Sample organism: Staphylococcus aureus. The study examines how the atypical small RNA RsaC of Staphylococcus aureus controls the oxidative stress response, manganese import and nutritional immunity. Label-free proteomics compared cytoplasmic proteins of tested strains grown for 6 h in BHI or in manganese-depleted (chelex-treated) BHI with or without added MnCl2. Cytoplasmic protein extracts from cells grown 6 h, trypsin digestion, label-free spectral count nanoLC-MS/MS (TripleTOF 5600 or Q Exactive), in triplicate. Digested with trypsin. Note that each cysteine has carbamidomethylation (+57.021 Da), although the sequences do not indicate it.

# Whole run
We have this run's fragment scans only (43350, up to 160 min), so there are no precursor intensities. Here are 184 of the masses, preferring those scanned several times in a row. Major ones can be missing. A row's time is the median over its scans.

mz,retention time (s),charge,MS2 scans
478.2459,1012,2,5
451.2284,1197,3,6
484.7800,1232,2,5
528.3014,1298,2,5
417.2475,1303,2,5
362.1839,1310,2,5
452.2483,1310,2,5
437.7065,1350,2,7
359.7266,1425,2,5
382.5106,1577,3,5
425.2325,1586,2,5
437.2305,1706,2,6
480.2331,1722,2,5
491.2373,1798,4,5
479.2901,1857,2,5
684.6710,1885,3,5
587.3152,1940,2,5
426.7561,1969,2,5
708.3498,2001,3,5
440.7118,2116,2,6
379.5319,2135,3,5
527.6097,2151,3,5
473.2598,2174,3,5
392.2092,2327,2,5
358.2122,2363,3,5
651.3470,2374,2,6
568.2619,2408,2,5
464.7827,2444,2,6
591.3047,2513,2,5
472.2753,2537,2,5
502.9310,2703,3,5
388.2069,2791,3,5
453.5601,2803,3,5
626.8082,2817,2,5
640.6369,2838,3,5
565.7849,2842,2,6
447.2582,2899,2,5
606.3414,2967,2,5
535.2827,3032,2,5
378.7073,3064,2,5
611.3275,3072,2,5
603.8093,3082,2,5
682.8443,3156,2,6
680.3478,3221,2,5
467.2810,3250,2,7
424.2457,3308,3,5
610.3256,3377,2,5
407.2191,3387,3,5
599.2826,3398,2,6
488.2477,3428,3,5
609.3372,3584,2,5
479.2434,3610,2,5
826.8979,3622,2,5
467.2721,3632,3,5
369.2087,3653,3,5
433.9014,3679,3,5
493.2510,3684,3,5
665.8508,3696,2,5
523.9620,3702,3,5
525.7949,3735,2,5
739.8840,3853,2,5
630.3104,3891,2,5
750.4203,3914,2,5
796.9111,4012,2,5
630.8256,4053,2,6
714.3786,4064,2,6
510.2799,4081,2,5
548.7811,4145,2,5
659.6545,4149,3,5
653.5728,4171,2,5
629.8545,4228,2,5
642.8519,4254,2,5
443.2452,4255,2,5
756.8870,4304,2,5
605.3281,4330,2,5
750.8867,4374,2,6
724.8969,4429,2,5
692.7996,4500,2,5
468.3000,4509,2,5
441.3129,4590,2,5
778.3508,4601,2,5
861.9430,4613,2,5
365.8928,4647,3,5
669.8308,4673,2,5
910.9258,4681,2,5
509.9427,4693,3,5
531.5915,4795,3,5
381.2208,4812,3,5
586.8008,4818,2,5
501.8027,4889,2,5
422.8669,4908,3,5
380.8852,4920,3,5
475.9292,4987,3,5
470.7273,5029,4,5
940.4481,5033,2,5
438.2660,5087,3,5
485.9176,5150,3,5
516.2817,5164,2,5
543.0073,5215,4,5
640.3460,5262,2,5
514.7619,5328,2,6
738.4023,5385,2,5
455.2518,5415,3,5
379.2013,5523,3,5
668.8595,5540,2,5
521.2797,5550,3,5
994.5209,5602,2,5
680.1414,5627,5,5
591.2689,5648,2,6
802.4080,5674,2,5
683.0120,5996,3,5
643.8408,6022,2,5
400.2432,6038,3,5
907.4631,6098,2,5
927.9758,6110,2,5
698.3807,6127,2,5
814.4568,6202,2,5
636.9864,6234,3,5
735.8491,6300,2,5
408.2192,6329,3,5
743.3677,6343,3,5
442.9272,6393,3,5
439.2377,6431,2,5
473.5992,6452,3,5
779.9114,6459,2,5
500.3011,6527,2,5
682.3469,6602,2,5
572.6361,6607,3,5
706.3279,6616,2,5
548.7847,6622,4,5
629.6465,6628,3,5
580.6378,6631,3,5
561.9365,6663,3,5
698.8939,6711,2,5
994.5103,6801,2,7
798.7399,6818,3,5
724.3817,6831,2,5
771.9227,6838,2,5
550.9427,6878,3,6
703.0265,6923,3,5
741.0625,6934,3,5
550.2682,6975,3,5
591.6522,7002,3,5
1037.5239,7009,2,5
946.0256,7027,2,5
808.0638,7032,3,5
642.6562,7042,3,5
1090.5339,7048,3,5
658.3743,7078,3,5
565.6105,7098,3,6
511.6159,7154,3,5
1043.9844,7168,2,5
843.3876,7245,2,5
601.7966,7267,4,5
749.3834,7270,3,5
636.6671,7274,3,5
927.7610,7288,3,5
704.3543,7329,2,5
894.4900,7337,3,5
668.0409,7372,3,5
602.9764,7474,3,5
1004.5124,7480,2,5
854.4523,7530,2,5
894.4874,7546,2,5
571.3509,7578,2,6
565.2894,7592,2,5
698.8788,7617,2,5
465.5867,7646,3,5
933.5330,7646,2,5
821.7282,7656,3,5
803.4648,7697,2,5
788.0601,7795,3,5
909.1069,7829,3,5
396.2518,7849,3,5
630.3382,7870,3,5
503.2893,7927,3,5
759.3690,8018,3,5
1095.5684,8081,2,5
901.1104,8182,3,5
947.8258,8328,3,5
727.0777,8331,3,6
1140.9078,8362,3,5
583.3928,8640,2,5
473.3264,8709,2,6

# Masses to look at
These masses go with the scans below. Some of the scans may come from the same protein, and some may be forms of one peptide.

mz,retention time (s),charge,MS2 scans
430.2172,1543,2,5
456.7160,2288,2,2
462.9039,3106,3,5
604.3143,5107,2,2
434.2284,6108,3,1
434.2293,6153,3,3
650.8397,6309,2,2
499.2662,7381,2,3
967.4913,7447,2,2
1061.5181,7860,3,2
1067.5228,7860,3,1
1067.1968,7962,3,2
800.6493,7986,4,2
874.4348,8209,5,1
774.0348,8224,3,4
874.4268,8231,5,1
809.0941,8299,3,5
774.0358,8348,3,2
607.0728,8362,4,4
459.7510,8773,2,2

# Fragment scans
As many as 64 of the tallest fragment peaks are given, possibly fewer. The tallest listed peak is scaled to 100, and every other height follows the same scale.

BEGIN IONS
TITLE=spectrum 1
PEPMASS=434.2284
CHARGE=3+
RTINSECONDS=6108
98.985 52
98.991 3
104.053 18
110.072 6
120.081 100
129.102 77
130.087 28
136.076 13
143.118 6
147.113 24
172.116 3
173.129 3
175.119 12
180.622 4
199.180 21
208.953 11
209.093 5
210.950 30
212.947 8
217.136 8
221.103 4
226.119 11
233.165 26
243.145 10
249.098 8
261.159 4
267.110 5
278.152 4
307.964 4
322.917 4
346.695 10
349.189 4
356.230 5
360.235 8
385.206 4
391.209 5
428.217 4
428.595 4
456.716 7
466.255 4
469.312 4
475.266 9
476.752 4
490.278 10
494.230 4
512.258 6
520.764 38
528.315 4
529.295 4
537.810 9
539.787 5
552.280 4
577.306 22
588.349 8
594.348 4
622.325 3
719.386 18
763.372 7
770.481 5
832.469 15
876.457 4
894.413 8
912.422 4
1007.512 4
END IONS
Ranking:
1. FLKDRYEAMK (prob. 99%)
Protein: Probable malate:quinone oxidoreductase 2 (mqo2, P65424)
Explained peaks: 147.113 -> y1; 278.152 -> y2; 349.189 -> y3; 912.422 -> y7; 456.716 -> y7++; 520.764 -> y8++; 577.306 -> y9++; 385.206 -> y9+++; 261.159 -> b2; 476.752 -> b7++; 129.102 -> y1-H2O; 130.087 -> y1-NH3; 894.413 -> y7-H2O; 243.145 -> b2-H2O; 233.165 -> a2; 104.053 -> Imm-M; 120.081 -> Imm-F; 136.076 -> Imm-Y

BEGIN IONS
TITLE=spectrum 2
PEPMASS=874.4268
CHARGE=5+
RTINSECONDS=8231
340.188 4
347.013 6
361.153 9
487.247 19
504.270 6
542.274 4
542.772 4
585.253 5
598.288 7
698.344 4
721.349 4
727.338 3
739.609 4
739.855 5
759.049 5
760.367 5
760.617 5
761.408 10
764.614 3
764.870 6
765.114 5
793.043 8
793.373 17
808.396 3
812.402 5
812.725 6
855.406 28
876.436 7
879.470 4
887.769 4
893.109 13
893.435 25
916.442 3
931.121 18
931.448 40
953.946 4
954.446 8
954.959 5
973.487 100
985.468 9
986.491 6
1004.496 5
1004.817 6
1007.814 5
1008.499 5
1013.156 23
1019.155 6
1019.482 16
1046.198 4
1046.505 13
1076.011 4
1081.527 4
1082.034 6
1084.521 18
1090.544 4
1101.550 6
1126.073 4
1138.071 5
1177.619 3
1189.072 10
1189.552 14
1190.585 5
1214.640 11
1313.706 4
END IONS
Ranking:
1. LDRPAIESSNERNNAGTGHAALCELNYTVLQPDGSIDIEK (prob. 90%)
Protein: Probable malate:quinone oxidoreductase 2 (mqo2, P65424)
Explained peaks: 504.270 -> y4; 761.408 -> y7; 876.436 -> y8; 973.487 -> y9; 487.247 -> y9++; 1101.550 -> y10; 1214.640 -> y11; 1313.706 -> y12; 542.274 -> b10++; 1081.527 -> b21++; 721.349 -> b21+++; 1138.071 -> b22++; 759.049 -> b22+++; 812.402 -> b23+++; 855.406 -> b24+++; 893.109 -> b25+++; 931.121 -> b26+++; 985.468 -> b27+++; 1019.155 -> b28+++; 1084.521 -> y10-NH3; 542.772 -> y10-NH3++; 598.288 -> b11-NH3++; 585.253 -> internal PDGSID; 931.448 -> b26+++ M+1; 1019.482 -> b28+++ M+1; 1082.034 -> b21++ M+1

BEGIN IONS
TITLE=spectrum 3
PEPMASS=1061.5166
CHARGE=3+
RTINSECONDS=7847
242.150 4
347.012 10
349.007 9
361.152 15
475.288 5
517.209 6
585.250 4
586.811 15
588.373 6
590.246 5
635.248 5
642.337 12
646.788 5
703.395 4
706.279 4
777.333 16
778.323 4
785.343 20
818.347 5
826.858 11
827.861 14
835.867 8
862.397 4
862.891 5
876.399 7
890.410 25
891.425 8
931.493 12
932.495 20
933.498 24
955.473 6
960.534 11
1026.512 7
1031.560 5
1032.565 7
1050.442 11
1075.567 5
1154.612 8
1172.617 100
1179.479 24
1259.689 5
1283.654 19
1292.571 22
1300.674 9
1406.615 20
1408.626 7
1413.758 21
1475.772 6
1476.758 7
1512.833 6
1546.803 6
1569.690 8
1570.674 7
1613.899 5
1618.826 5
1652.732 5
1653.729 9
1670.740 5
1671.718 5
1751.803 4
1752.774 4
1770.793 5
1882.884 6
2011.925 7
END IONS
Ranking:
1. N(-17.03)NAGTGHAALCELNYTVLQPDGSIDIEKAK (prob. 35%)
2. NN(-17.03)AGTGHAALCELNYTVLQPDGSIDIEKAK (prob. 35%)
Protein: Probable malate:quinone oxidoreductase 2 (mqo2, P65424), if the peptide is right
Explained peaks under the best match: 475.288 -> y4; 588.373 -> y5; 703.395 -> y6; 960.534 -> y9; 1075.567 -> y10; 1172.617 -> y11; 586.811 -> y11++; 1300.674 -> y12; 1413.758 -> y13; 1512.833 -> y14; 1613.899 -> y15; 635.248 -> b7; 777.333 -> b9; 890.410 -> b10; 1050.442 -> b11; 1179.479 -> b12; 590.246 -> b12++; 1292.571 -> b13; 646.788 -> b13++; 1406.615 -> b14; 1569.690 -> b15; 785.343 -> b15++; 1670.740 -> b16; 835.867 -> b16++; 1882.884 -> b18; 1154.612 -> y11-H2O; 1283.654 -> y12-NH3; 642.337 -> y12-NH3++; 517.209 -> b11-NH3++; 1652.732 -> b16-H2O; 826.858 -> b16-H2O++; 1751.803 -> b17-H2O; 1752.774 -> b17-NH3; 876.399 -> b17-H2O++; 242.150 -> internal LQ; 585.250 -> internal PDGSID

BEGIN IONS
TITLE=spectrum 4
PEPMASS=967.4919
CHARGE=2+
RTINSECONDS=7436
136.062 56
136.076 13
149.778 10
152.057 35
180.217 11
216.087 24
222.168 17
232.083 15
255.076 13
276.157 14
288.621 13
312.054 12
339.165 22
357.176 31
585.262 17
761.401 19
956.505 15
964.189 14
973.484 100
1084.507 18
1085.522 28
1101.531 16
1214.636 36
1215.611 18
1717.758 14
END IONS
Relative to scan 2, the neutral mass is about 2434.13 Da lighter. Recurring here: scan 2's y7, y9, y10 and y11.
Ranking:
1. ELNYTVLQPDGSIDIEK (prob. 90%)
Protein: Probable malate:quinone oxidoreductase 2 (mqo2, P65424)
Explained peaks: 276.157 -> y2; 761.401 -> y7; 973.484 -> y9; 1101.531 -> y10; 1214.636 -> y11; 357.176 -> b3; 1084.507 -> y10-NH3; 339.165 -> b3-H2O; 136.076 -> Imm-Y

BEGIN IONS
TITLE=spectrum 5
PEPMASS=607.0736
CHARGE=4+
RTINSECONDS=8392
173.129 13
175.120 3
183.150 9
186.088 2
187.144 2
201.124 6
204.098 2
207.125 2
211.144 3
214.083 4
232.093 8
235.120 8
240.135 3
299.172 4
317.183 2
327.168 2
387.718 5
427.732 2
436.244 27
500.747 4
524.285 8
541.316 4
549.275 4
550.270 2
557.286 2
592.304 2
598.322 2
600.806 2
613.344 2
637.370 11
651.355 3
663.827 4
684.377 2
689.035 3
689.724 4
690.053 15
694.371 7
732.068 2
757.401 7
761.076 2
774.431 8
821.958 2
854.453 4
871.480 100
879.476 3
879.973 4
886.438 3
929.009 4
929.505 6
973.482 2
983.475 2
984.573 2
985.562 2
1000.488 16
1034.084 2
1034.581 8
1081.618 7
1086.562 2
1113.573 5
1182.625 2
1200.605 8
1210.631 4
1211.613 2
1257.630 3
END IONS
Ranking:
1. SGSIENPREFINPLPHISYVR (prob. 99%)
Protein: Probable malate:quinone oxidoreductase 2 (mqo2, P65424)
Explained peaks: 175.120 -> y1; 524.285 -> y4; 637.370 -> y5; 774.431 -> y6; 387.718 -> y6++; 871.480 -> y7; 436.244 -> y7++; 984.573 -> y8; 1081.618 -> y9; 541.316 -> y9++; 613.344 -> y15+++; 651.355 -> y16+++; 694.371 -> y17+++; 732.068 -> y18+++; 761.076 -> y19+++; 232.093 -> b3; 757.401 -> y6-NH3; 854.453 -> y7-NH3; 427.732 -> y7-NH3++; 214.083 -> b3-H2O; 327.168 -> b4-H2O; 550.270 -> b10-H2O++; 663.827 -> b12-H2O++; 886.438 -> b16-NH3++; 204.098 -> a3; 173.129 -> internal SI-CO; 183.150 -> internal PL-CO; 201.124 -> internal SI; 207.125 -> internal PH-CO; 211.144 -> internal PL; 235.120 -> internal PH

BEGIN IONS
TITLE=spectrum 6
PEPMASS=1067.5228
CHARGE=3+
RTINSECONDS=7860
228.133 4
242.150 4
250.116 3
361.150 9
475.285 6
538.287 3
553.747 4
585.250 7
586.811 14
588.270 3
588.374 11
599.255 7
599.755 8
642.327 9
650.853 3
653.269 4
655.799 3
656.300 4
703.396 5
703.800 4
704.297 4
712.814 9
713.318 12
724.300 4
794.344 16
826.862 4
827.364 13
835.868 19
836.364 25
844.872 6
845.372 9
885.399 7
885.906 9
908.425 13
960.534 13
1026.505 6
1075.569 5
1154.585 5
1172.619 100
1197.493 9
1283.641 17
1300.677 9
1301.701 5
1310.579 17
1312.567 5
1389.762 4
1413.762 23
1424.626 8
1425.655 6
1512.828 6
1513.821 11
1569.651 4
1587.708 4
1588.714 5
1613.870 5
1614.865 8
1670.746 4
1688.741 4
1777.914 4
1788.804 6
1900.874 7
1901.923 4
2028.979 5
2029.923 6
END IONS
Ranking:
1. N(+0.98)NAGTGHAALCELNYTVLQPDGSIDIEKAK (prob. 65%)
2. NN(+0.98)AGTGHAALCELNYTVLQPDGSIDIEKAK (prob. 30%)
Protein: Probable malate:quinone oxidoreductase 2 (mqo2, P65424)
Explained peaks under the best match: 475.285 -> y4; 588.374 -> y5; 703.396 -> y6; 960.534 -> y9; 1075.569 -> y10; 538.287 -> y10++; 1172.619 -> y11; 586.811 -> y11++; 1300.677 -> y12; 650.853 -> y12++; 1413.762 -> y13; 1512.828 -> y14; 1613.870 -> y15; 653.269 -> b7; 724.300 -> b8; 908.425 -> b10; 1197.493 -> b12; 599.255 -> b12++; 1310.579 -> b13; 655.799 -> b13++; 1424.626 -> b14; 712.814 -> b14++; 1587.708 -> b15; 794.344 -> b15++; 1688.741 -> b16; 844.872 -> b16++; 1900.874 -> b18; 2028.979 -> b19; 1154.585 -> y11-H2O; 1283.641 -> y12-NH3; 642.327 -> y12-NH3++; 703.800 -> b14-H2O++; 704.297 -> b14-NH3++; 1569.651 -> b15-H2O; 1670.746 -> b16-H2O; 835.868 -> b16-H2O++; 836.364 -> b16-NH3++; 885.399 -> b17-H2O++; 885.906 -> b17-NH3++; 228.133 -> internal LN; 242.150 -> internal LQ; 585.250 -> internal PDGSID; 599.755 -> b12++ M+1; 656.300 -> b13++ M+1; 713.318 -> b14++ M+1; 845.372 -> b16++ M+1; 1588.714 -> b15 M+1; 1614.865 -> y15 M+1

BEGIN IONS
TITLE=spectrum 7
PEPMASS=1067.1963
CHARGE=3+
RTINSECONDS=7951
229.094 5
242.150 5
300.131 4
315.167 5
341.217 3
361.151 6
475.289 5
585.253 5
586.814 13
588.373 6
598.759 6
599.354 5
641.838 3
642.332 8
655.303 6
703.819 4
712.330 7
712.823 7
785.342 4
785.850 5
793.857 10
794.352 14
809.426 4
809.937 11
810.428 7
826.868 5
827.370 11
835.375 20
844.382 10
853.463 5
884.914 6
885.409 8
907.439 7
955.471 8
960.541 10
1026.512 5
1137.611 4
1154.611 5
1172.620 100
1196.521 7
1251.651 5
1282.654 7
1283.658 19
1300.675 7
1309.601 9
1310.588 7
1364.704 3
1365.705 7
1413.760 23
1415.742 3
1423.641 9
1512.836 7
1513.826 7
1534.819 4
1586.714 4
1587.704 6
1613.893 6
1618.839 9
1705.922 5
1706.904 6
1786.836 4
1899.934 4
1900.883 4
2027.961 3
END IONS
Ranking:
1. NNAGTGHAALCELNYTVLQPDGSIDIEKAK (prob. 99%)
Protein: Probable malate:quinone oxidoreductase 2 (mqo2, P65424)
Explained peaks: 475.289 -> y4; 588.373 -> y5; 960.541 -> y9; 1172.620 -> y11; 586.814 -> y11++; 1300.675 -> y12; 1413.760 -> y13; 1512.836 -> y14; 1613.893 -> y15; 229.094 -> b2; 300.131 -> b3; 794.352 -> b9; 907.439 -> b10; 1196.521 -> b12; 598.759 -> b12++; 1309.601 -> b13; 655.303 -> b13++; 1423.641 -> b14; 712.330 -> b14++; 1586.714 -> b15; 793.857 -> b15++; 844.382 -> b16++; 1786.836 -> b17; 1899.934 -> b18; 2027.961 -> b19; 1154.611 -> y11-H2O; 1282.654 -> y12-H2O; 1283.658 -> y12-NH3; 641.838 -> y12-H2O++; 642.332 -> y12-NH3++; 703.819 -> b14-NH3++; 785.342 -> b15-NH3++; 835.375 -> b16-H2O++; 884.914 -> b17-H2O++; 885.409 -> b17-NH3++; 242.150 -> internal LQ; 341.217 -> internal VLQ; 585.253 -> internal PDGSID; 785.850 -> b15-NH3++ M+1; 1513.826 -> y14 M+1; 1587.704 -> b15 M+1

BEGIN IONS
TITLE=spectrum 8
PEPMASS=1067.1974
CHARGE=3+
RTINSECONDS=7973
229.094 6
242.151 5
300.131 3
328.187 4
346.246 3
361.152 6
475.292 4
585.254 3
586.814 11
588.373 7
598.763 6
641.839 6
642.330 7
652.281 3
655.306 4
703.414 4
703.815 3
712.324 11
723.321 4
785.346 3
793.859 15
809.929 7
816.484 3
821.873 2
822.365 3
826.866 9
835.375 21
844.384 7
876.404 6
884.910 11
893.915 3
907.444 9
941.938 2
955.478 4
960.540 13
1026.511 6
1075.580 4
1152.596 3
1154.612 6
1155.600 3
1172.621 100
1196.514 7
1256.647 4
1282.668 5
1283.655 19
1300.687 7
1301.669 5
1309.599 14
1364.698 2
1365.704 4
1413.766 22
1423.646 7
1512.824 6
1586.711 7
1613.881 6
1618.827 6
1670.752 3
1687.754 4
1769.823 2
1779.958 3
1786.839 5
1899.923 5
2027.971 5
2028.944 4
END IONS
The same precursor as scan 7 and at about the same time. The peaks in common include that scan's y5, y9, y11, y11++, y12, y13, y14 and y15.
Ranking:
1. NNAGTGHAALCELNYTVLQPDGSIDIEKAK (prob. 99%)
Protein: Probable malate:quinone oxidoreductase 2 (mqo2, P65424)
Explained peaks: 346.246 -> y3; 475.292 -> y4; 588.373 -> y5; 816.484 -> y7; 960.540 -> y9; 1075.580 -> y10; 1172.621 -> y11; 586.814 -> y11++; 1300.687 -> y12; 1413.766 -> y13; 1512.824 -> y14; 1613.881 -> y15; 229.094 -> b2; 300.131 -> b3; 652.281 -> b7; 723.321 -> b8; 907.444 -> b10; 1196.514 -> b12; 598.763 -> b12++; 1309.599 -> b13; 655.306 -> b13++; 1423.646 -> b14; 712.324 -> b14++; 1586.711 -> b15; 793.859 -> b15++; 1687.754 -> b16; 844.384 -> b16++; 1786.839 -> b17; 893.915 -> b17++; 1899.923 -> b18; 2027.971 -> b19; 1154.612 -> y11-H2O; 1155.600 -> y11-NH3; 1282.668 -> y12-H2O; 1283.655 -> y12-NH3; 641.839 -> y12-H2O++; 642.330 -> y12-NH3++; 703.815 -> b14-NH3++; 785.346 -> b15-NH3++; 835.375 -> b16-H2O++; 884.910 -> b17-H2O++; 941.938 -> b18-NH3++; 242.151 -> internal LQ; 585.254 -> internal PDGSID

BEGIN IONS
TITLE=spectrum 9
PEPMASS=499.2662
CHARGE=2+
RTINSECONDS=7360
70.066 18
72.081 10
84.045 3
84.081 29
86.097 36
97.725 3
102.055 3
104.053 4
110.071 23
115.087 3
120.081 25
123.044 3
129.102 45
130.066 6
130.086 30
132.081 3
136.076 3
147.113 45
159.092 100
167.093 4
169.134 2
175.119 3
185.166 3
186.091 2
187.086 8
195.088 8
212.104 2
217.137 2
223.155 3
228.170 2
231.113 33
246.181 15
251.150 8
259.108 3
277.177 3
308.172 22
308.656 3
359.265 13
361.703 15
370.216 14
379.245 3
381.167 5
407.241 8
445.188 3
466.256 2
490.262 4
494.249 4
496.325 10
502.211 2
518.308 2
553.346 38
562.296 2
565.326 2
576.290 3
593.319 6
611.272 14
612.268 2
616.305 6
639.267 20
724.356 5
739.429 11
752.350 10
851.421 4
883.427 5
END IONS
Ranking:
1. (-17.03)-QFWGHLVK (prob. 99%)
Protein: Probable malate:quinone oxidoreductase 2 (mqo2, P65424)
Explained peaks: 147.113 -> y1; 246.181 -> y2; 359.265 -> y3; 496.325 -> y4; 553.346 -> y5; 277.177 -> y5++; 739.429 -> y6; 370.216 -> y6++; 259.108 -> b2; 445.188 -> b3; 502.211 -> b4; 639.267 -> b5; 752.350 -> b6; 851.421 -> b7; 129.102 -> y1-H2O; 130.086 -> y1-NH3; 228.170 -> y2-H2O; 361.703 -> y6-NH3++; 84.045 -> a1; 231.113 -> a2; 611.272 -> a5; 724.356 -> a6; 490.262 -> p-H2O++; 167.093 -> internal GH-CO; 195.088 -> internal GH; 223.155 -> internal HL-CO; 251.150 -> internal HL; 308.172 -> internal GHL; 381.167 -> internal WGH; 407.241 -> internal GHLV; 494.249 -> internal WGHL; 72.081 -> Imm-V; 84.081 -> Imm-K-NH3; 86.097 -> Imm-L/I; 110.071 -> Imm-H; 120.081 -> Imm-F; 159.092 -> Imm-W

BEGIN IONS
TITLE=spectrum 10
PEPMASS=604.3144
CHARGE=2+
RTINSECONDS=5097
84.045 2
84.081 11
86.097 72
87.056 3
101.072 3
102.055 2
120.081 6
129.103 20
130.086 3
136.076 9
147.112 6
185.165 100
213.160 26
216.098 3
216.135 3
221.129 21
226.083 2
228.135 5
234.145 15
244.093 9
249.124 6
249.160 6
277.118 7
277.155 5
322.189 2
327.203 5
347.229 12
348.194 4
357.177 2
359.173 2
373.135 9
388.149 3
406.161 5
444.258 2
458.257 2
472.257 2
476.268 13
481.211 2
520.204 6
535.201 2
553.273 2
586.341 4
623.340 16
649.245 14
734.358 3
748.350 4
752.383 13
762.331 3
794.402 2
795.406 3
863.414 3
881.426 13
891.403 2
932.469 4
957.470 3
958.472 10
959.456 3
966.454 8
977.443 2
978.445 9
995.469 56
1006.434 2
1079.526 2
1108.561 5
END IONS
Ranking:
1. VINEEFEISK (prob. 99%)
Protein: Probable malate:quinone oxidoreductase 2 (mqo2, P65424)
Explained peaks: 147.112 -> y1; 234.145 -> y2; 347.229 -> y3; 476.268 -> y4; 623.340 -> y5; 752.383 -> y6; 881.426 -> y7; 995.469 -> y8; 1108.561 -> y9; 213.160 -> b2; 327.203 -> b3; 129.103 -> y1-H2O; 130.086 -> y1-NH3; 216.135 -> y2-H2O; 458.257 -> y4-H2O; 863.414 -> y7-H2O; 978.445 -> y8-NH3; 185.165 -> a2; 216.098 -> internal NE-CO; 226.083 -> internal NE-H2O; 228.135 -> internal IN; 244.093 -> internal NE; 249.124 -> internal EF-CO; 277.118 -> internal EF; 357.177 -> internal INE; 373.135 -> internal NEE; 388.149 -> internal EEF-H2O; 406.161 -> internal EEF; 520.204 -> internal NEEF; 535.201 -> internal EEFE; 84.045 -> Imm-E-H2O; 84.081 -> Imm-K-NH3; 86.097 -> Imm-L/I; 87.056 -> Imm-N; 102.055 -> Imm-E; 120.081 -> Imm-F

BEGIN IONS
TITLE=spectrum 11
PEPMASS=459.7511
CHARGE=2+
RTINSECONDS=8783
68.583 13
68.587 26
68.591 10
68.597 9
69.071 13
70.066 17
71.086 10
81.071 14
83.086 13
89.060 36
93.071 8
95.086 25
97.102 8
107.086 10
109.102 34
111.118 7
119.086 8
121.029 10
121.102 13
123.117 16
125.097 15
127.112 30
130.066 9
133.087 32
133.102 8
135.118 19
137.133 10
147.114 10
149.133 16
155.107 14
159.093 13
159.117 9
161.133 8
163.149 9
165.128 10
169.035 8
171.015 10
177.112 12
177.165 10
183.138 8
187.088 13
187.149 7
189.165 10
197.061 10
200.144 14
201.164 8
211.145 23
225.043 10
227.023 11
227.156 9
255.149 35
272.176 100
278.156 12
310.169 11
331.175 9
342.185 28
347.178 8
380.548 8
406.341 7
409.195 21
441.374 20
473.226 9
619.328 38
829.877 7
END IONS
Ranking:
1. WIPLMMK (prob. 98%)
Protein: Probable malate:quinone oxidoreductase 2 (mqo2, P65424)
Explained peaks: 147.114 -> y1; 278.156 -> y2; 409.195 -> y3; 619.328 -> y5; 310.169 -> y5++; 272.176 -> a2; 342.185 -> internal PLM; 473.226 -> internal PLMM; 70.066 -> Imm-P; 159.093 -> Imm-W

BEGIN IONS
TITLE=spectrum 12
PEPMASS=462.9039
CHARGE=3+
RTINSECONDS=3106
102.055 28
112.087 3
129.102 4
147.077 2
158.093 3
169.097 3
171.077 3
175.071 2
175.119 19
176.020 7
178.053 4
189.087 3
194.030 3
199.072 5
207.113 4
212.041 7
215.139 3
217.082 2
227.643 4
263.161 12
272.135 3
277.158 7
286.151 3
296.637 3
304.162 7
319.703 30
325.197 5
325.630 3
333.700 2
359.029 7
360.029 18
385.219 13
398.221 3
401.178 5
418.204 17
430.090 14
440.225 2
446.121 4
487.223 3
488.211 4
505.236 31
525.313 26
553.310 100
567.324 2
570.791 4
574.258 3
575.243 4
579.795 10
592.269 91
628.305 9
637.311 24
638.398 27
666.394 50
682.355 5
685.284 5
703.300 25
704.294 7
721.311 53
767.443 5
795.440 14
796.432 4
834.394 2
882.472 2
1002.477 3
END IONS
Ranking:
1. LDRPAIESSNER (prob. 99%)
Protein: Probable malate:quinone oxidoreductase 2 (mqo2, P65424)
Explained peaks: 175.119 -> y1; 304.162 -> y2; 418.204 -> y3; 505.236 -> y4; 592.269 -> y5; 296.637 -> y5++; 721.311 -> y6; 834.394 -> y7; 1002.477 -> y9; 579.795 -> y10++; 637.311 -> y11++; 385.219 -> b3; 553.310 -> b5; 277.158 -> b5++; 666.394 -> b6; 333.700 -> b6++; 795.440 -> b7; 398.221 -> b7++; 882.472 -> b8; 158.093 -> y1-NH3; 286.151 -> y2-H2O; 401.178 -> y3-NH3; 487.223 -> y4-H2O; 488.211 -> y4-NH3; 574.258 -> y5-H2O; 575.243 -> y5-NH3; 703.300 -> y6-H2O; 570.791 -> y10-H2O++; 628.305 -> y11-H2O++; 525.313 -> a5; 638.398 -> a6; 767.443 -> a7; 147.077 -> internal SS-CO; 169.097 -> internal PA; 175.071 -> internal SS; 189.087 -> internal ES-CO; 199.072 -> internal ES-H2O; 217.082 -> internal ES; 272.135 -> internal DR; 325.197 -> internal RPA; 440.225 -> internal DRPA; 102.055 -> Imm-E; 112.087 -> Imm-R-NH3

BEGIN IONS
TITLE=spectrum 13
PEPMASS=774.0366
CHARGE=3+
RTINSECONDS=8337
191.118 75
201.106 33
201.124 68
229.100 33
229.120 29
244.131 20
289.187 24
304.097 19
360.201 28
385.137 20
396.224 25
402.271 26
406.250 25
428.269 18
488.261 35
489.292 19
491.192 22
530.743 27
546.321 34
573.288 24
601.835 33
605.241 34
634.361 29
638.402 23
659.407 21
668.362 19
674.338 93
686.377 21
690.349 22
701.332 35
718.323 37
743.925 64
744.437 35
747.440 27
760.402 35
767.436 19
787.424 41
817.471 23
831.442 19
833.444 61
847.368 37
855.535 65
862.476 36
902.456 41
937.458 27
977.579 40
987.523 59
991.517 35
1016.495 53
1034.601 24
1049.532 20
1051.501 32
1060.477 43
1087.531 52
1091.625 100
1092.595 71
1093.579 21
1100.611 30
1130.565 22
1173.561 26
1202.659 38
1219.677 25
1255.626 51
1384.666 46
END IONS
Ranking:
1. AFPMFDNIEYTEDIEVMKK (prob. 99%)
Protein: Probable malate:quinone oxidoreductase 2 (mqo2, P65424)
Explained peaks: 406.250 -> y3; 634.361 -> y5; 747.440 -> y6; 862.476 -> y7; 991.517 -> y8; 1255.626 -> y10; 1384.666 -> y11; 937.458 -> y15++; 1051.501 -> y17++; 701.332 -> y17+++; 191.118 -> a2
Probable second peptide in the scan: DIDKTIFPGIQGGPLEHVIAAK, charge 3, m/z 773.77; its peaks: 229.120 -> b2; 289.187 -> y3; 402.271 -> y4; 573.288 -> b5; 638.402 -> y6; 686.377 -> b6; 833.444 -> b7; 977.579 -> y9; 987.523 -> b9; 1034.601 -> y10; 1091.625 -> y11; 1219.677 -> y12

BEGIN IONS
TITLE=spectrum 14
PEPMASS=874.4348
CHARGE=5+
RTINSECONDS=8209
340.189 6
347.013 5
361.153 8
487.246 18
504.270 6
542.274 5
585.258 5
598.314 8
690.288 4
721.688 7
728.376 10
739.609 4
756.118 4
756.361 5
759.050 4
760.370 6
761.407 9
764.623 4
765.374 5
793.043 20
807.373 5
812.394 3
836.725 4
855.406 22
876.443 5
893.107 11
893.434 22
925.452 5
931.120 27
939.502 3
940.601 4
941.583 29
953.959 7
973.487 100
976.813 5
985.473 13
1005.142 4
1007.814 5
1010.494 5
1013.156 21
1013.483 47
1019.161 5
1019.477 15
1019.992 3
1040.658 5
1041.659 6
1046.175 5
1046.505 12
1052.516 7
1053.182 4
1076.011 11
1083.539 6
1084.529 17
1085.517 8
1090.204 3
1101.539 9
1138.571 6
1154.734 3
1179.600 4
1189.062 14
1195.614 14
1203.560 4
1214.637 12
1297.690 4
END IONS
The same precursor as scan 2 and at about the same time. Recurring here: that scan's b28+++, y4, y7, y8, y9, y9++, y10 and y11.
Ranking:
1. LDRPAIESSNERNNAGTGHAALCELNYTVLQPDGSIDIEK (prob. 90%)
Protein: Probable malate:quinone oxidoreductase 2 (mqo2, P65424)
Explained peaks: 504.270 -> y4; 761.407 -> y7; 876.443 -> y8; 973.487 -> y9; 487.246 -> y9++; 1101.539 -> y10; 1214.637 -> y11; 1083.539 -> b10; 542.274 -> b10++; 1010.494 -> b19++; 759.050 -> b22+++; 812.394 -> b23+++; 855.406 -> b24+++; 893.107 -> b25+++; 931.120 -> b26+++; 985.473 -> b27+++; 1019.161 -> b28+++; 1084.529 -> y10-NH3; 585.258 -> internal PDGSID; 893.434 -> b25+++ M+1

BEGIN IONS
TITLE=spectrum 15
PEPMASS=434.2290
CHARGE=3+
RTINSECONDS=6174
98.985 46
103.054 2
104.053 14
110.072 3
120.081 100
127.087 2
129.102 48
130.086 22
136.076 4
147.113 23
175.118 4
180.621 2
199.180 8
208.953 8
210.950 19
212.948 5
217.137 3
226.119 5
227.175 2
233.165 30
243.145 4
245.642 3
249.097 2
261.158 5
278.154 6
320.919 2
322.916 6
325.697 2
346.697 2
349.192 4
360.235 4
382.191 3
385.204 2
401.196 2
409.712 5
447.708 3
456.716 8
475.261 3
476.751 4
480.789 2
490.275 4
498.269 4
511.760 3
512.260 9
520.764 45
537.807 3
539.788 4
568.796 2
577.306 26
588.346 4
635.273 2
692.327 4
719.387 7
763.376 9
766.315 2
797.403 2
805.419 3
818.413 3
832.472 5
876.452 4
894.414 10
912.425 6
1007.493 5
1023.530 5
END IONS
The same precursor as scan 1. Recurring here: scan 1's y1, y2, y3, y7, y7++, y8++, y9++ and y9+++.
Ranking:
1. FLKDRYEAMK (prob. 99%)
Protein: Probable malate:quinone oxidoreductase 2 (mqo2, P65424)
Explained peaks: 147.113 -> y1; 278.154 -> y2; 349.192 -> y3; 797.403 -> y6; 912.425 -> y7; 456.716 -> y7++; 520.764 -> y8++; 577.306 -> y9++; 385.204 -> y9+++; 261.158 -> b2; 476.751 -> b7++; 1023.530 -> b8; 512.260 -> b8++; 129.102 -> y1-H2O; 130.086 -> y1-NH3; 894.414 -> y7-H2O; 447.708 -> y7-H2O++; 511.760 -> y8-H2O++; 568.796 -> y9-NH3++; 243.145 -> b2-H2O; 233.165 -> a2; 104.053 -> Imm-M; 120.081 -> Imm-F; 136.076 -> Imm-Y

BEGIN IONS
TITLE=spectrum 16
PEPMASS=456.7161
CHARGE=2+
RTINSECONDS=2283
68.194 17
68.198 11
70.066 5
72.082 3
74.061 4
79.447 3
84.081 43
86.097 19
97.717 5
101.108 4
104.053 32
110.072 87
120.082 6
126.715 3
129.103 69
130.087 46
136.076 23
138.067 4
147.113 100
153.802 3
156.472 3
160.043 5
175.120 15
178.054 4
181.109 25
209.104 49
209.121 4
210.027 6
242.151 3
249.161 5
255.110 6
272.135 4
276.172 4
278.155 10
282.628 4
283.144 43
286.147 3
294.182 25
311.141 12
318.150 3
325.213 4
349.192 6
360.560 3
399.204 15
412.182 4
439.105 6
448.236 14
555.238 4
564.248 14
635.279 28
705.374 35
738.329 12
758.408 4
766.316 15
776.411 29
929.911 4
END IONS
Against scan 1, the neutral mass is about 388.25 Da lighter. Shared peaks include that scan's y1, y2 and y3. Moved by the same mass, divided by the ion's charge: that scan's b7++ to 282.628 (b4++ here).
Ranking:
1. DRYEAMK (prob. 99%)
Protein: Probable malate:quinone oxidoreductase 2 (mqo2, P65424)
Explained peaks: 147.113 -> y1; 278.155 -> y2; 349.192 -> y3; 399.204 -> y6++; 272.135 -> b2; 564.248 -> b4; 282.628 -> b4++; 635.279 -> b5; 766.316 -> b6; 129.103 -> y1-H2O; 130.087 -> y1-NH3; 255.110 -> b2-NH3; 738.329 -> a6; 84.081 -> Imm-K-NH3; 101.108 -> Imm-K; 104.053 -> Imm-M; 136.076 -> Imm-Y

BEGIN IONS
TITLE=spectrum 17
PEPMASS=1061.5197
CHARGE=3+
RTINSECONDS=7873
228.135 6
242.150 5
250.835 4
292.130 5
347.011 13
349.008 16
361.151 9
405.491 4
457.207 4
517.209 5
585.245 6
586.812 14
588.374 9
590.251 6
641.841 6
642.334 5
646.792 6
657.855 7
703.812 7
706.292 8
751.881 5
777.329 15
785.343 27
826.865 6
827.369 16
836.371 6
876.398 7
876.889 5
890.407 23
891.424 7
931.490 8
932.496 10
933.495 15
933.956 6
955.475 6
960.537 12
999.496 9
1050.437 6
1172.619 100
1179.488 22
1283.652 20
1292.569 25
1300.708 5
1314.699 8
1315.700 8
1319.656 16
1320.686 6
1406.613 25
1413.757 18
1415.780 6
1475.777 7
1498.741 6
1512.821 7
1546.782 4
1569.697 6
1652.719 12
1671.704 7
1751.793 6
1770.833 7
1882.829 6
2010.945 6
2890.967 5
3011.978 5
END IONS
Ranking:
1. N(-17.03)NAGTGHAALCELNYTVLQPDGSIDIEKAK (prob. 20%)
2. NN(-17.03)AGTGHAALCELNYTVLQPDGSIDIEKAK (prob. 20%)
Protein: Probable malate:quinone oxidoreductase 2 (mqo2, P65424), if the peptide is right
Explained peaks under the best match: 588.374 -> y5; 960.537 -> y9; 1172.619 -> y11; 586.812 -> y11++; 1413.757 -> y13; 1512.821 -> y14; 706.292 -> b8; 777.329 -> b9; 890.407 -> b10; 1050.437 -> b11; 1179.488 -> b12; 590.251 -> b12++; 1292.569 -> b13; 646.792 -> b13++; 1406.613 -> b14; 703.812 -> b14++; 1569.697 -> b15; 785.343 -> b15++; 2010.945 -> b19; 1283.652 -> y12-NH3; 641.841 -> y12-H2O++; 642.334 -> y12-NH3++; 517.209 -> b11-NH3++; 1652.719 -> b16-H2O; 826.865 -> b16-H2O++; 1751.793 -> b17-H2O; 876.398 -> b17-H2O++; 876.889 -> b17-NH3++; 228.135 -> internal LN; 242.150 -> internal LQ

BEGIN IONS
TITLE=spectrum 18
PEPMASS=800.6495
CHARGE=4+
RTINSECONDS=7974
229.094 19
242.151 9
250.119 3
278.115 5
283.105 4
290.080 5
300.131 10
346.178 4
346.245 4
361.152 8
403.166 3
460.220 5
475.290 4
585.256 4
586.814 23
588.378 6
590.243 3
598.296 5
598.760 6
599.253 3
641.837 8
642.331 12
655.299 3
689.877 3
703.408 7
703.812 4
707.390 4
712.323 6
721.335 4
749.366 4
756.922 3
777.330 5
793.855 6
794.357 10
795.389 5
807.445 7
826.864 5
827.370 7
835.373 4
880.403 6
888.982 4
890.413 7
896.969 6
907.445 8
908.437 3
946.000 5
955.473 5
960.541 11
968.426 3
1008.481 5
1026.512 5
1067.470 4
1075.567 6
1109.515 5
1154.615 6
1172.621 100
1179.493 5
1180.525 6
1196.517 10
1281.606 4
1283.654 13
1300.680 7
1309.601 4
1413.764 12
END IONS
Same neutral mass as scan 8, in a different charge state and at about the same time. Shared peaks include scan 8's y4, y5, y9, y10, y11, y11++, y12 and y13.
Ranking:
1. NNAGTGHAALCELNYTVLQPDGSIDIEKAK (prob. 99%)
Protein: Probable malate:quinone oxidoreductase 2 (mqo2, P65424)
Explained peaks: 346.245 -> y3; 475.290 -> y4; 588.378 -> y5; 703.408 -> y6; 960.541 -> y9; 1075.567 -> y10; 1172.621 -> y11; 586.814 -> y11++; 1300.680 -> y12; 1413.764 -> y13; 707.390 -> y13++; 756.922 -> y14++; 807.445 -> y15++; 888.982 -> y16++; 946.000 -> y17++; 229.094 -> b2; 300.131 -> b3; 794.357 -> b9; 907.445 -> b10; 1067.470 -> b11; 1196.517 -> b12; 598.760 -> b12++; 1309.601 -> b13; 655.299 -> b13++; 712.323 -> b14++; 793.855 -> b15++; 1154.615 -> y11-H2O; 1283.654 -> y12-NH3; 641.837 -> y12-H2O++; 642.331 -> y12-NH3++; 283.105 -> b3-NH3; 777.330 -> b9-NH3; 890.413 -> b10-NH3; 1179.493 -> b12-NH3; 590.243 -> b12-NH3++; 703.812 -> b14-NH3++; 835.373 -> b16-H2O++; 1281.606 -> a13; 242.151 -> internal LQ; 250.119 -> internal NY-CO; 278.115 -> internal NY; 290.080 -> internal CE; 403.166 -> internal LCE; 585.256 -> internal PDGSID

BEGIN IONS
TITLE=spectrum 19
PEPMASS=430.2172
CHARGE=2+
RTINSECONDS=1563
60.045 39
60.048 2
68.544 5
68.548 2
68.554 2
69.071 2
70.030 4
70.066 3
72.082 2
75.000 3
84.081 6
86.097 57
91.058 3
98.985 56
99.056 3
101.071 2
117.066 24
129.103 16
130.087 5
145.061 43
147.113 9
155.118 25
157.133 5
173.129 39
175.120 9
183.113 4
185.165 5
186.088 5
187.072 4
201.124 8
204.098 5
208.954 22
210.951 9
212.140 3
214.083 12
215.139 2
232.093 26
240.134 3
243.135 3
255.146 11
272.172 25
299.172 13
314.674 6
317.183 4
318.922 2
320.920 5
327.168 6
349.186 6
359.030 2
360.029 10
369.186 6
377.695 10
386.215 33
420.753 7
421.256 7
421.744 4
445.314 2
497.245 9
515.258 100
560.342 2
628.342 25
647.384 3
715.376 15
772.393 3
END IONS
Ranking:
1. SGSIENPR (prob. 99%)
Protein: Probable malate:quinone oxidoreductase 2 (mqo2, P65424)
Explained peaks: 175.120 -> y1; 272.172 -> y2; 386.215 -> y3; 515.258 -> y4; 628.342 -> y5; 314.674 -> y5++; 715.376 -> y6; 772.393 -> y7; 145.061 -> b2; 232.093 -> b3; 255.146 -> y2-NH3; 369.186 -> y3-NH3; 497.245 -> y4-H2O; 349.186 -> y6-H2O++; 377.695 -> y7-H2O++; 214.083 -> b3-H2O; 327.168 -> b4-H2O; 60.045 -> a1; 117.066 -> a2; 204.098 -> a3; 173.129 -> internal SI-CO; 183.113 -> internal SI-H2O; 201.124 -> internal SI; 215.139 -> internal IE-CO; 243.135 -> internal IE; 70.066 -> Imm-P; 86.097 -> Imm-L/I

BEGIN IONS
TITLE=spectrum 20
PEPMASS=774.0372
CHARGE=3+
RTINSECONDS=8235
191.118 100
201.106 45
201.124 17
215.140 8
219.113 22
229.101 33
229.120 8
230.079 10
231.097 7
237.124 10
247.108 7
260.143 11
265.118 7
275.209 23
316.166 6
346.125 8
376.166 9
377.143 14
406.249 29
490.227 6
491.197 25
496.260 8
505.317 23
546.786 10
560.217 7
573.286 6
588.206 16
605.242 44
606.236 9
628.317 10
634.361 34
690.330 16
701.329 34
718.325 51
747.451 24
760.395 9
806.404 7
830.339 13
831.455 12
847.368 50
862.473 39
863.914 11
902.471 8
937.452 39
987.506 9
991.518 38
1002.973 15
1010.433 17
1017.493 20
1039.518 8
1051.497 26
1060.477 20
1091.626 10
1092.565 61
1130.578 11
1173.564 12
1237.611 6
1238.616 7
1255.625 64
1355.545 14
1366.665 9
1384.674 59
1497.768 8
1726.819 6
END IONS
Same precursor as scan 13, but 2 min earlier. The peaks in common include that scan's y6, y7, y8, y10, y11, y15++, y17++ and y17+++.
Ranking:
1. AFPMFDNIEYTEDIEVMKK (prob. 99%)
Protein: Probable malate:quinone oxidoreductase 2 (mqo2, P65424)
Explained peaks: 275.209 -> y2; 406.249 -> y3; 505.317 -> y4; 634.361 -> y5; 747.451 -> y6; 862.473 -> y7; 991.518 -> y8; 496.260 -> y8++; 1092.565 -> y9; 546.786 -> y9++; 1255.625 -> y10; 628.317 -> y10++; 1384.674 -> y11; 1497.768 -> y12; 806.404 -> y13++; 1726.819 -> y14; 863.914 -> y14++; 937.452 -> y15++; 1002.973 -> y16++; 1051.497 -> y17++; 701.329 -> y17+++; 219.113 -> b2; 316.166 -> b3; 1237.611 -> y10-H2O; 1366.665 -> y11-H2O; 191.118 -> a2; 201.106 -> internal PM-CO; 201.124 -> internal DI-CO; 229.101 -> internal PM; 229.120 -> internal DI; 230.079 -> internal DN; 231.097 -> internal TE; 237.124 -> internal YT-CO; 247.108 -> internal YT-H2O; 260.143 -> internal MK; 265.118 -> internal YT; 346.125 -> internal TED; 490.227 -> internal FDNI; 491.197 -> internal PMFD; 605.242 -> internal PMFDN; 718.325 -> internal PMFDNI; 1238.616 -> y10-H2O M+1

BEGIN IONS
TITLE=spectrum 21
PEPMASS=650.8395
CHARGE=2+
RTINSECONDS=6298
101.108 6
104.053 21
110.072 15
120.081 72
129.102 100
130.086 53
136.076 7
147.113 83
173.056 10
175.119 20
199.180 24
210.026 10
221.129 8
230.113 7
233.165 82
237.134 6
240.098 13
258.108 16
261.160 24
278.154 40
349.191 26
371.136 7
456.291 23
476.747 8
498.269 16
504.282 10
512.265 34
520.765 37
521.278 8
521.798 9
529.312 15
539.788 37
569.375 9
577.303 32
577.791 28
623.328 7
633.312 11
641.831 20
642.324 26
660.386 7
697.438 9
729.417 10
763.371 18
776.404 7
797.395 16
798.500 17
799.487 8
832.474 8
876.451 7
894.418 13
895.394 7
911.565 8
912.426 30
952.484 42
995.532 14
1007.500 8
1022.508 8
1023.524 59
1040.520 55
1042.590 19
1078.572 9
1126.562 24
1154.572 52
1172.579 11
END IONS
Same neutral mass as scan 15, in a different charge state, but 2 min later. Recurring here: scan 15's b8++, y1, y2, y3, y6, y7, y8++ and y9++.
Ranking:
1. FLKDRYEAMK (prob. 99%)
Protein: Probable malate:quinone oxidoreductase 2 (mqo2, P65424)
Explained peaks: 147.113 -> y1; 278.154 -> y2; 349.191 -> y3; 797.395 -> y6; 912.426 -> y7; 1040.520 -> y8; 520.765 -> y8++; 577.303 -> y9++; 261.160 -> b2; 504.282 -> b4; 660.386 -> b5; 952.484 -> b7; 476.747 -> b7++; 1023.524 -> b8; 512.265 -> b8++; 1154.572 -> b9; 577.791 -> b9++; 129.102 -> y1-H2O; 130.086 -> y1-NH3; 894.418 -> y7-H2O; 895.394 -> y7-NH3; 1022.508 -> y8-H2O; 233.165 -> a2; 995.532 -> a8; 641.831 -> p-H2O++; 642.324 -> p-NH3++; 101.108 -> Imm-K; 104.053 -> Imm-M; 120.081 -> Imm-F; 136.076 -> Imm-Y

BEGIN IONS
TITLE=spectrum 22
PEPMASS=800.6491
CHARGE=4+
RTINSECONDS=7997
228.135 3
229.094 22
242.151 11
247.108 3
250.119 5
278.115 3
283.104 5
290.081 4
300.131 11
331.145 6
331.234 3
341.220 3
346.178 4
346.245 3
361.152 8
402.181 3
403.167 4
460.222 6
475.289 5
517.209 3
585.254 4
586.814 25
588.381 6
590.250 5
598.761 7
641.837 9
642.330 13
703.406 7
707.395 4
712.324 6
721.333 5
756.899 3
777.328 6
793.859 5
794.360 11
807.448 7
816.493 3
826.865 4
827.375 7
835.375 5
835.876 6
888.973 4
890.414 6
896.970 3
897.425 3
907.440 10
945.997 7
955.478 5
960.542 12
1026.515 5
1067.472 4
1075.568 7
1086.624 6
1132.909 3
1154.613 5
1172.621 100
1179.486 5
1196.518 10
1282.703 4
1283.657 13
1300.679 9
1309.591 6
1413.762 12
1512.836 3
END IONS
The same neutral mass as scan 7, at another charge. Recurring here: that scan's b15++, y4, y9, y11, y11++, y12, y13 and y14.
Ranking:
1. NNAGTGHAALCELNYTVLQPDGSIDIEKAK (prob. 99%)
Protein: Probable malate:quinone oxidoreductase 2 (mqo2, P65424)
Explained peaks: 346.245 -> y3; 475.289 -> y4; 703.406 -> y6; 816.493 -> y7; 960.542 -> y9; 1075.568 -> y10; 1172.621 -> y11; 586.814 -> y11++; 1300.679 -> y12; 1413.762 -> y13; 1512.836 -> y14; 807.448 -> y15++; 888.973 -> y16++; 945.997 -> y17++; 229.094 -> b2; 300.131 -> b3; 794.360 -> b9; 907.440 -> b10; 1067.472 -> b11; 1196.518 -> b12; 598.761 -> b12++; 1309.591 -> b13; 712.324 -> b14++; 793.859 -> b15++; 1154.613 -> y11-H2O; 1283.657 -> y12-NH3; 641.837 -> y12-H2O++; 642.330 -> y12-NH3++; 283.104 -> b3-NH3; 777.328 -> b9-NH3; 890.414 -> b10-NH3; 1179.486 -> b12-NH3; 590.250 -> b12-NH3++; 835.375 -> b16-H2O++; 835.876 -> b16-NH3++; 228.135 -> internal LN; 242.151 -> internal LQ; 250.119 -> internal NY-CO; 278.115 -> internal NY; 290.081 -> internal CE; 341.220 -> internal VLQ; 403.167 -> internal LCE; 517.209 -> internal CELN; 585.254 -> internal PDGSID

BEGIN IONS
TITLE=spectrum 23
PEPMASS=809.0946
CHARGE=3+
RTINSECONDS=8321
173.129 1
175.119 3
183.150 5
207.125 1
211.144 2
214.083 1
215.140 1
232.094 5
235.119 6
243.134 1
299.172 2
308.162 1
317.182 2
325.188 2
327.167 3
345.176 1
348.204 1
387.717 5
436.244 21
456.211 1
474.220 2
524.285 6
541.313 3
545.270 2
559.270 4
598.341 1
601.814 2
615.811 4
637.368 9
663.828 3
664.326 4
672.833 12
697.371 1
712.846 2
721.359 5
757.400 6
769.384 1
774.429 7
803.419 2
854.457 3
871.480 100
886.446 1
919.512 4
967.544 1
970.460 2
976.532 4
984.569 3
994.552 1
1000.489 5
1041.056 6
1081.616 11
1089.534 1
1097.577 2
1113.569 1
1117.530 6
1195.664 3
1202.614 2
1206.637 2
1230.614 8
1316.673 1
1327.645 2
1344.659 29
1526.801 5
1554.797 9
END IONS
The same neutral mass as scan 5, at another charge. Shared peaks include scan 5's y5, y6, y6++, y7, y7++, y8, y9 and y9++.
Ranking:
1. SGSIENPREFINPLPHISYVR (prob. 99%)
Protein: Probable malate:quinone oxidoreductase 2 (mqo2, P65424)
Explained peaks: 175.119 -> y1; 524.285 -> y4; 637.368 -> y5; 774.429 -> y6; 387.717 -> y6++; 871.480 -> y7; 436.244 -> y7++; 984.569 -> y8; 1081.616 -> y9; 541.313 -> y9++; 1195.664 -> y10; 598.341 -> y10++; 919.512 -> y15++; 976.532 -> y16++; 1041.056 -> y17++; 232.094 -> b3; 345.176 -> b4; 474.220 -> b5; 970.460 -> b9; 1117.530 -> b10; 559.270 -> b10++; 1230.614 -> b11; 615.811 -> b11++; 1344.659 -> b12; 672.833 -> b12++; 721.359 -> b13++; 1554.797 -> b14; 757.400 -> y6-NH3; 854.457 -> y7-NH3; 967.544 -> y8-NH3; 214.083 -> b3-H2O; 327.167 -> b4-H2O; 456.211 -> b5-H2O; 663.828 -> b12-H2O++; 664.326 -> b12-NH3++; 712.846 -> b13-NH3++; 769.384 -> b14-NH3++; 886.446 -> b16-NH3++; 317.182 -> a4; 1089.534 -> a10; 1202.614 -> a11; 1526.801 -> a14; 803.419 -> p-NH3+++; 183.150 -> internal PL-CO; 207.125 -> internal PH-CO; 211.144 -> internal PL; 215.140 -> internal IE-CO; 235.119 -> internal PH; 243.134 -> internal IE; 325.188 -> internal INP; 348.204 -> internal LPH; 697.371 -> internal PHISYV

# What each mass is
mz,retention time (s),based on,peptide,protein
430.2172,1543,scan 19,SGSIENPR,mqo2
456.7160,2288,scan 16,DRYEAMK,mqo2
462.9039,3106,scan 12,LDRPAIESSNER,mqo2
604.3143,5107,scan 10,VINEEFEISK,mqo2
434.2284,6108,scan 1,FLKDRYEAMK,mqo2
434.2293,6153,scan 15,FLKDRYEAMK,mqo2
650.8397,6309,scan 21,FLKDRYEAMK,mqo2
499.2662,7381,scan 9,(-17.03)-QFWGHLVK,mqo2
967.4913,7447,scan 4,ELNYTVLQPDGSIDIEK,mqo2
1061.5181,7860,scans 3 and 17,N(-17.03)NAGTGHAALCELNYTVLQPDGSIDIEKAK (only a guess),"mqo2, if the peptide is right"
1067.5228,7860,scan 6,N(+0.98)NAGTGHAALCELNYTVLQPDGSIDIEKAK (site uncertain),mqo2
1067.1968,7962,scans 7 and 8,NNAGTGHAALCELNYTVLQPDGSIDIEKAK,mqo2
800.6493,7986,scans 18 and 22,NNAGTGHAALCELNYTVLQPDGSIDIEKAK,mqo2
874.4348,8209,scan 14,LDRPAIESSNERNNAGTGHAALCELNYTVLQPDGSIDIEK,mqo2
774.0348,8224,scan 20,AFPMFDNIEYTEDIEVMKK,mqo2
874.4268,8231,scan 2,LDRPAIESSNERNNAGTGHAALCELNYTVLQPDGSIDIEK,mqo2
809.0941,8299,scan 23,SGSIENPREFINPLPHISYVR,mqo2
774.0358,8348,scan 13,AFPMFDNIEYTEDIEVMKK,mqo2
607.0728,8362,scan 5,SGSIENPREFINPLPHISYVR,mqo2
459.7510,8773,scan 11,WIPLMMK,mqo2

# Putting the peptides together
- Scans 1, 2, 4, 5, 6, 7, 8, 9, 10, 11, 12, 13, 14, 15, 16, 18, 19, 20, 21, 22 and 23: 12 peptides of Probable malate:quinone oxidoreductase 2 (mqo2, P65424). These scans cover residues 40-120 and 127-162 of its 498 residues. Scans 3 and 17 may belong here too.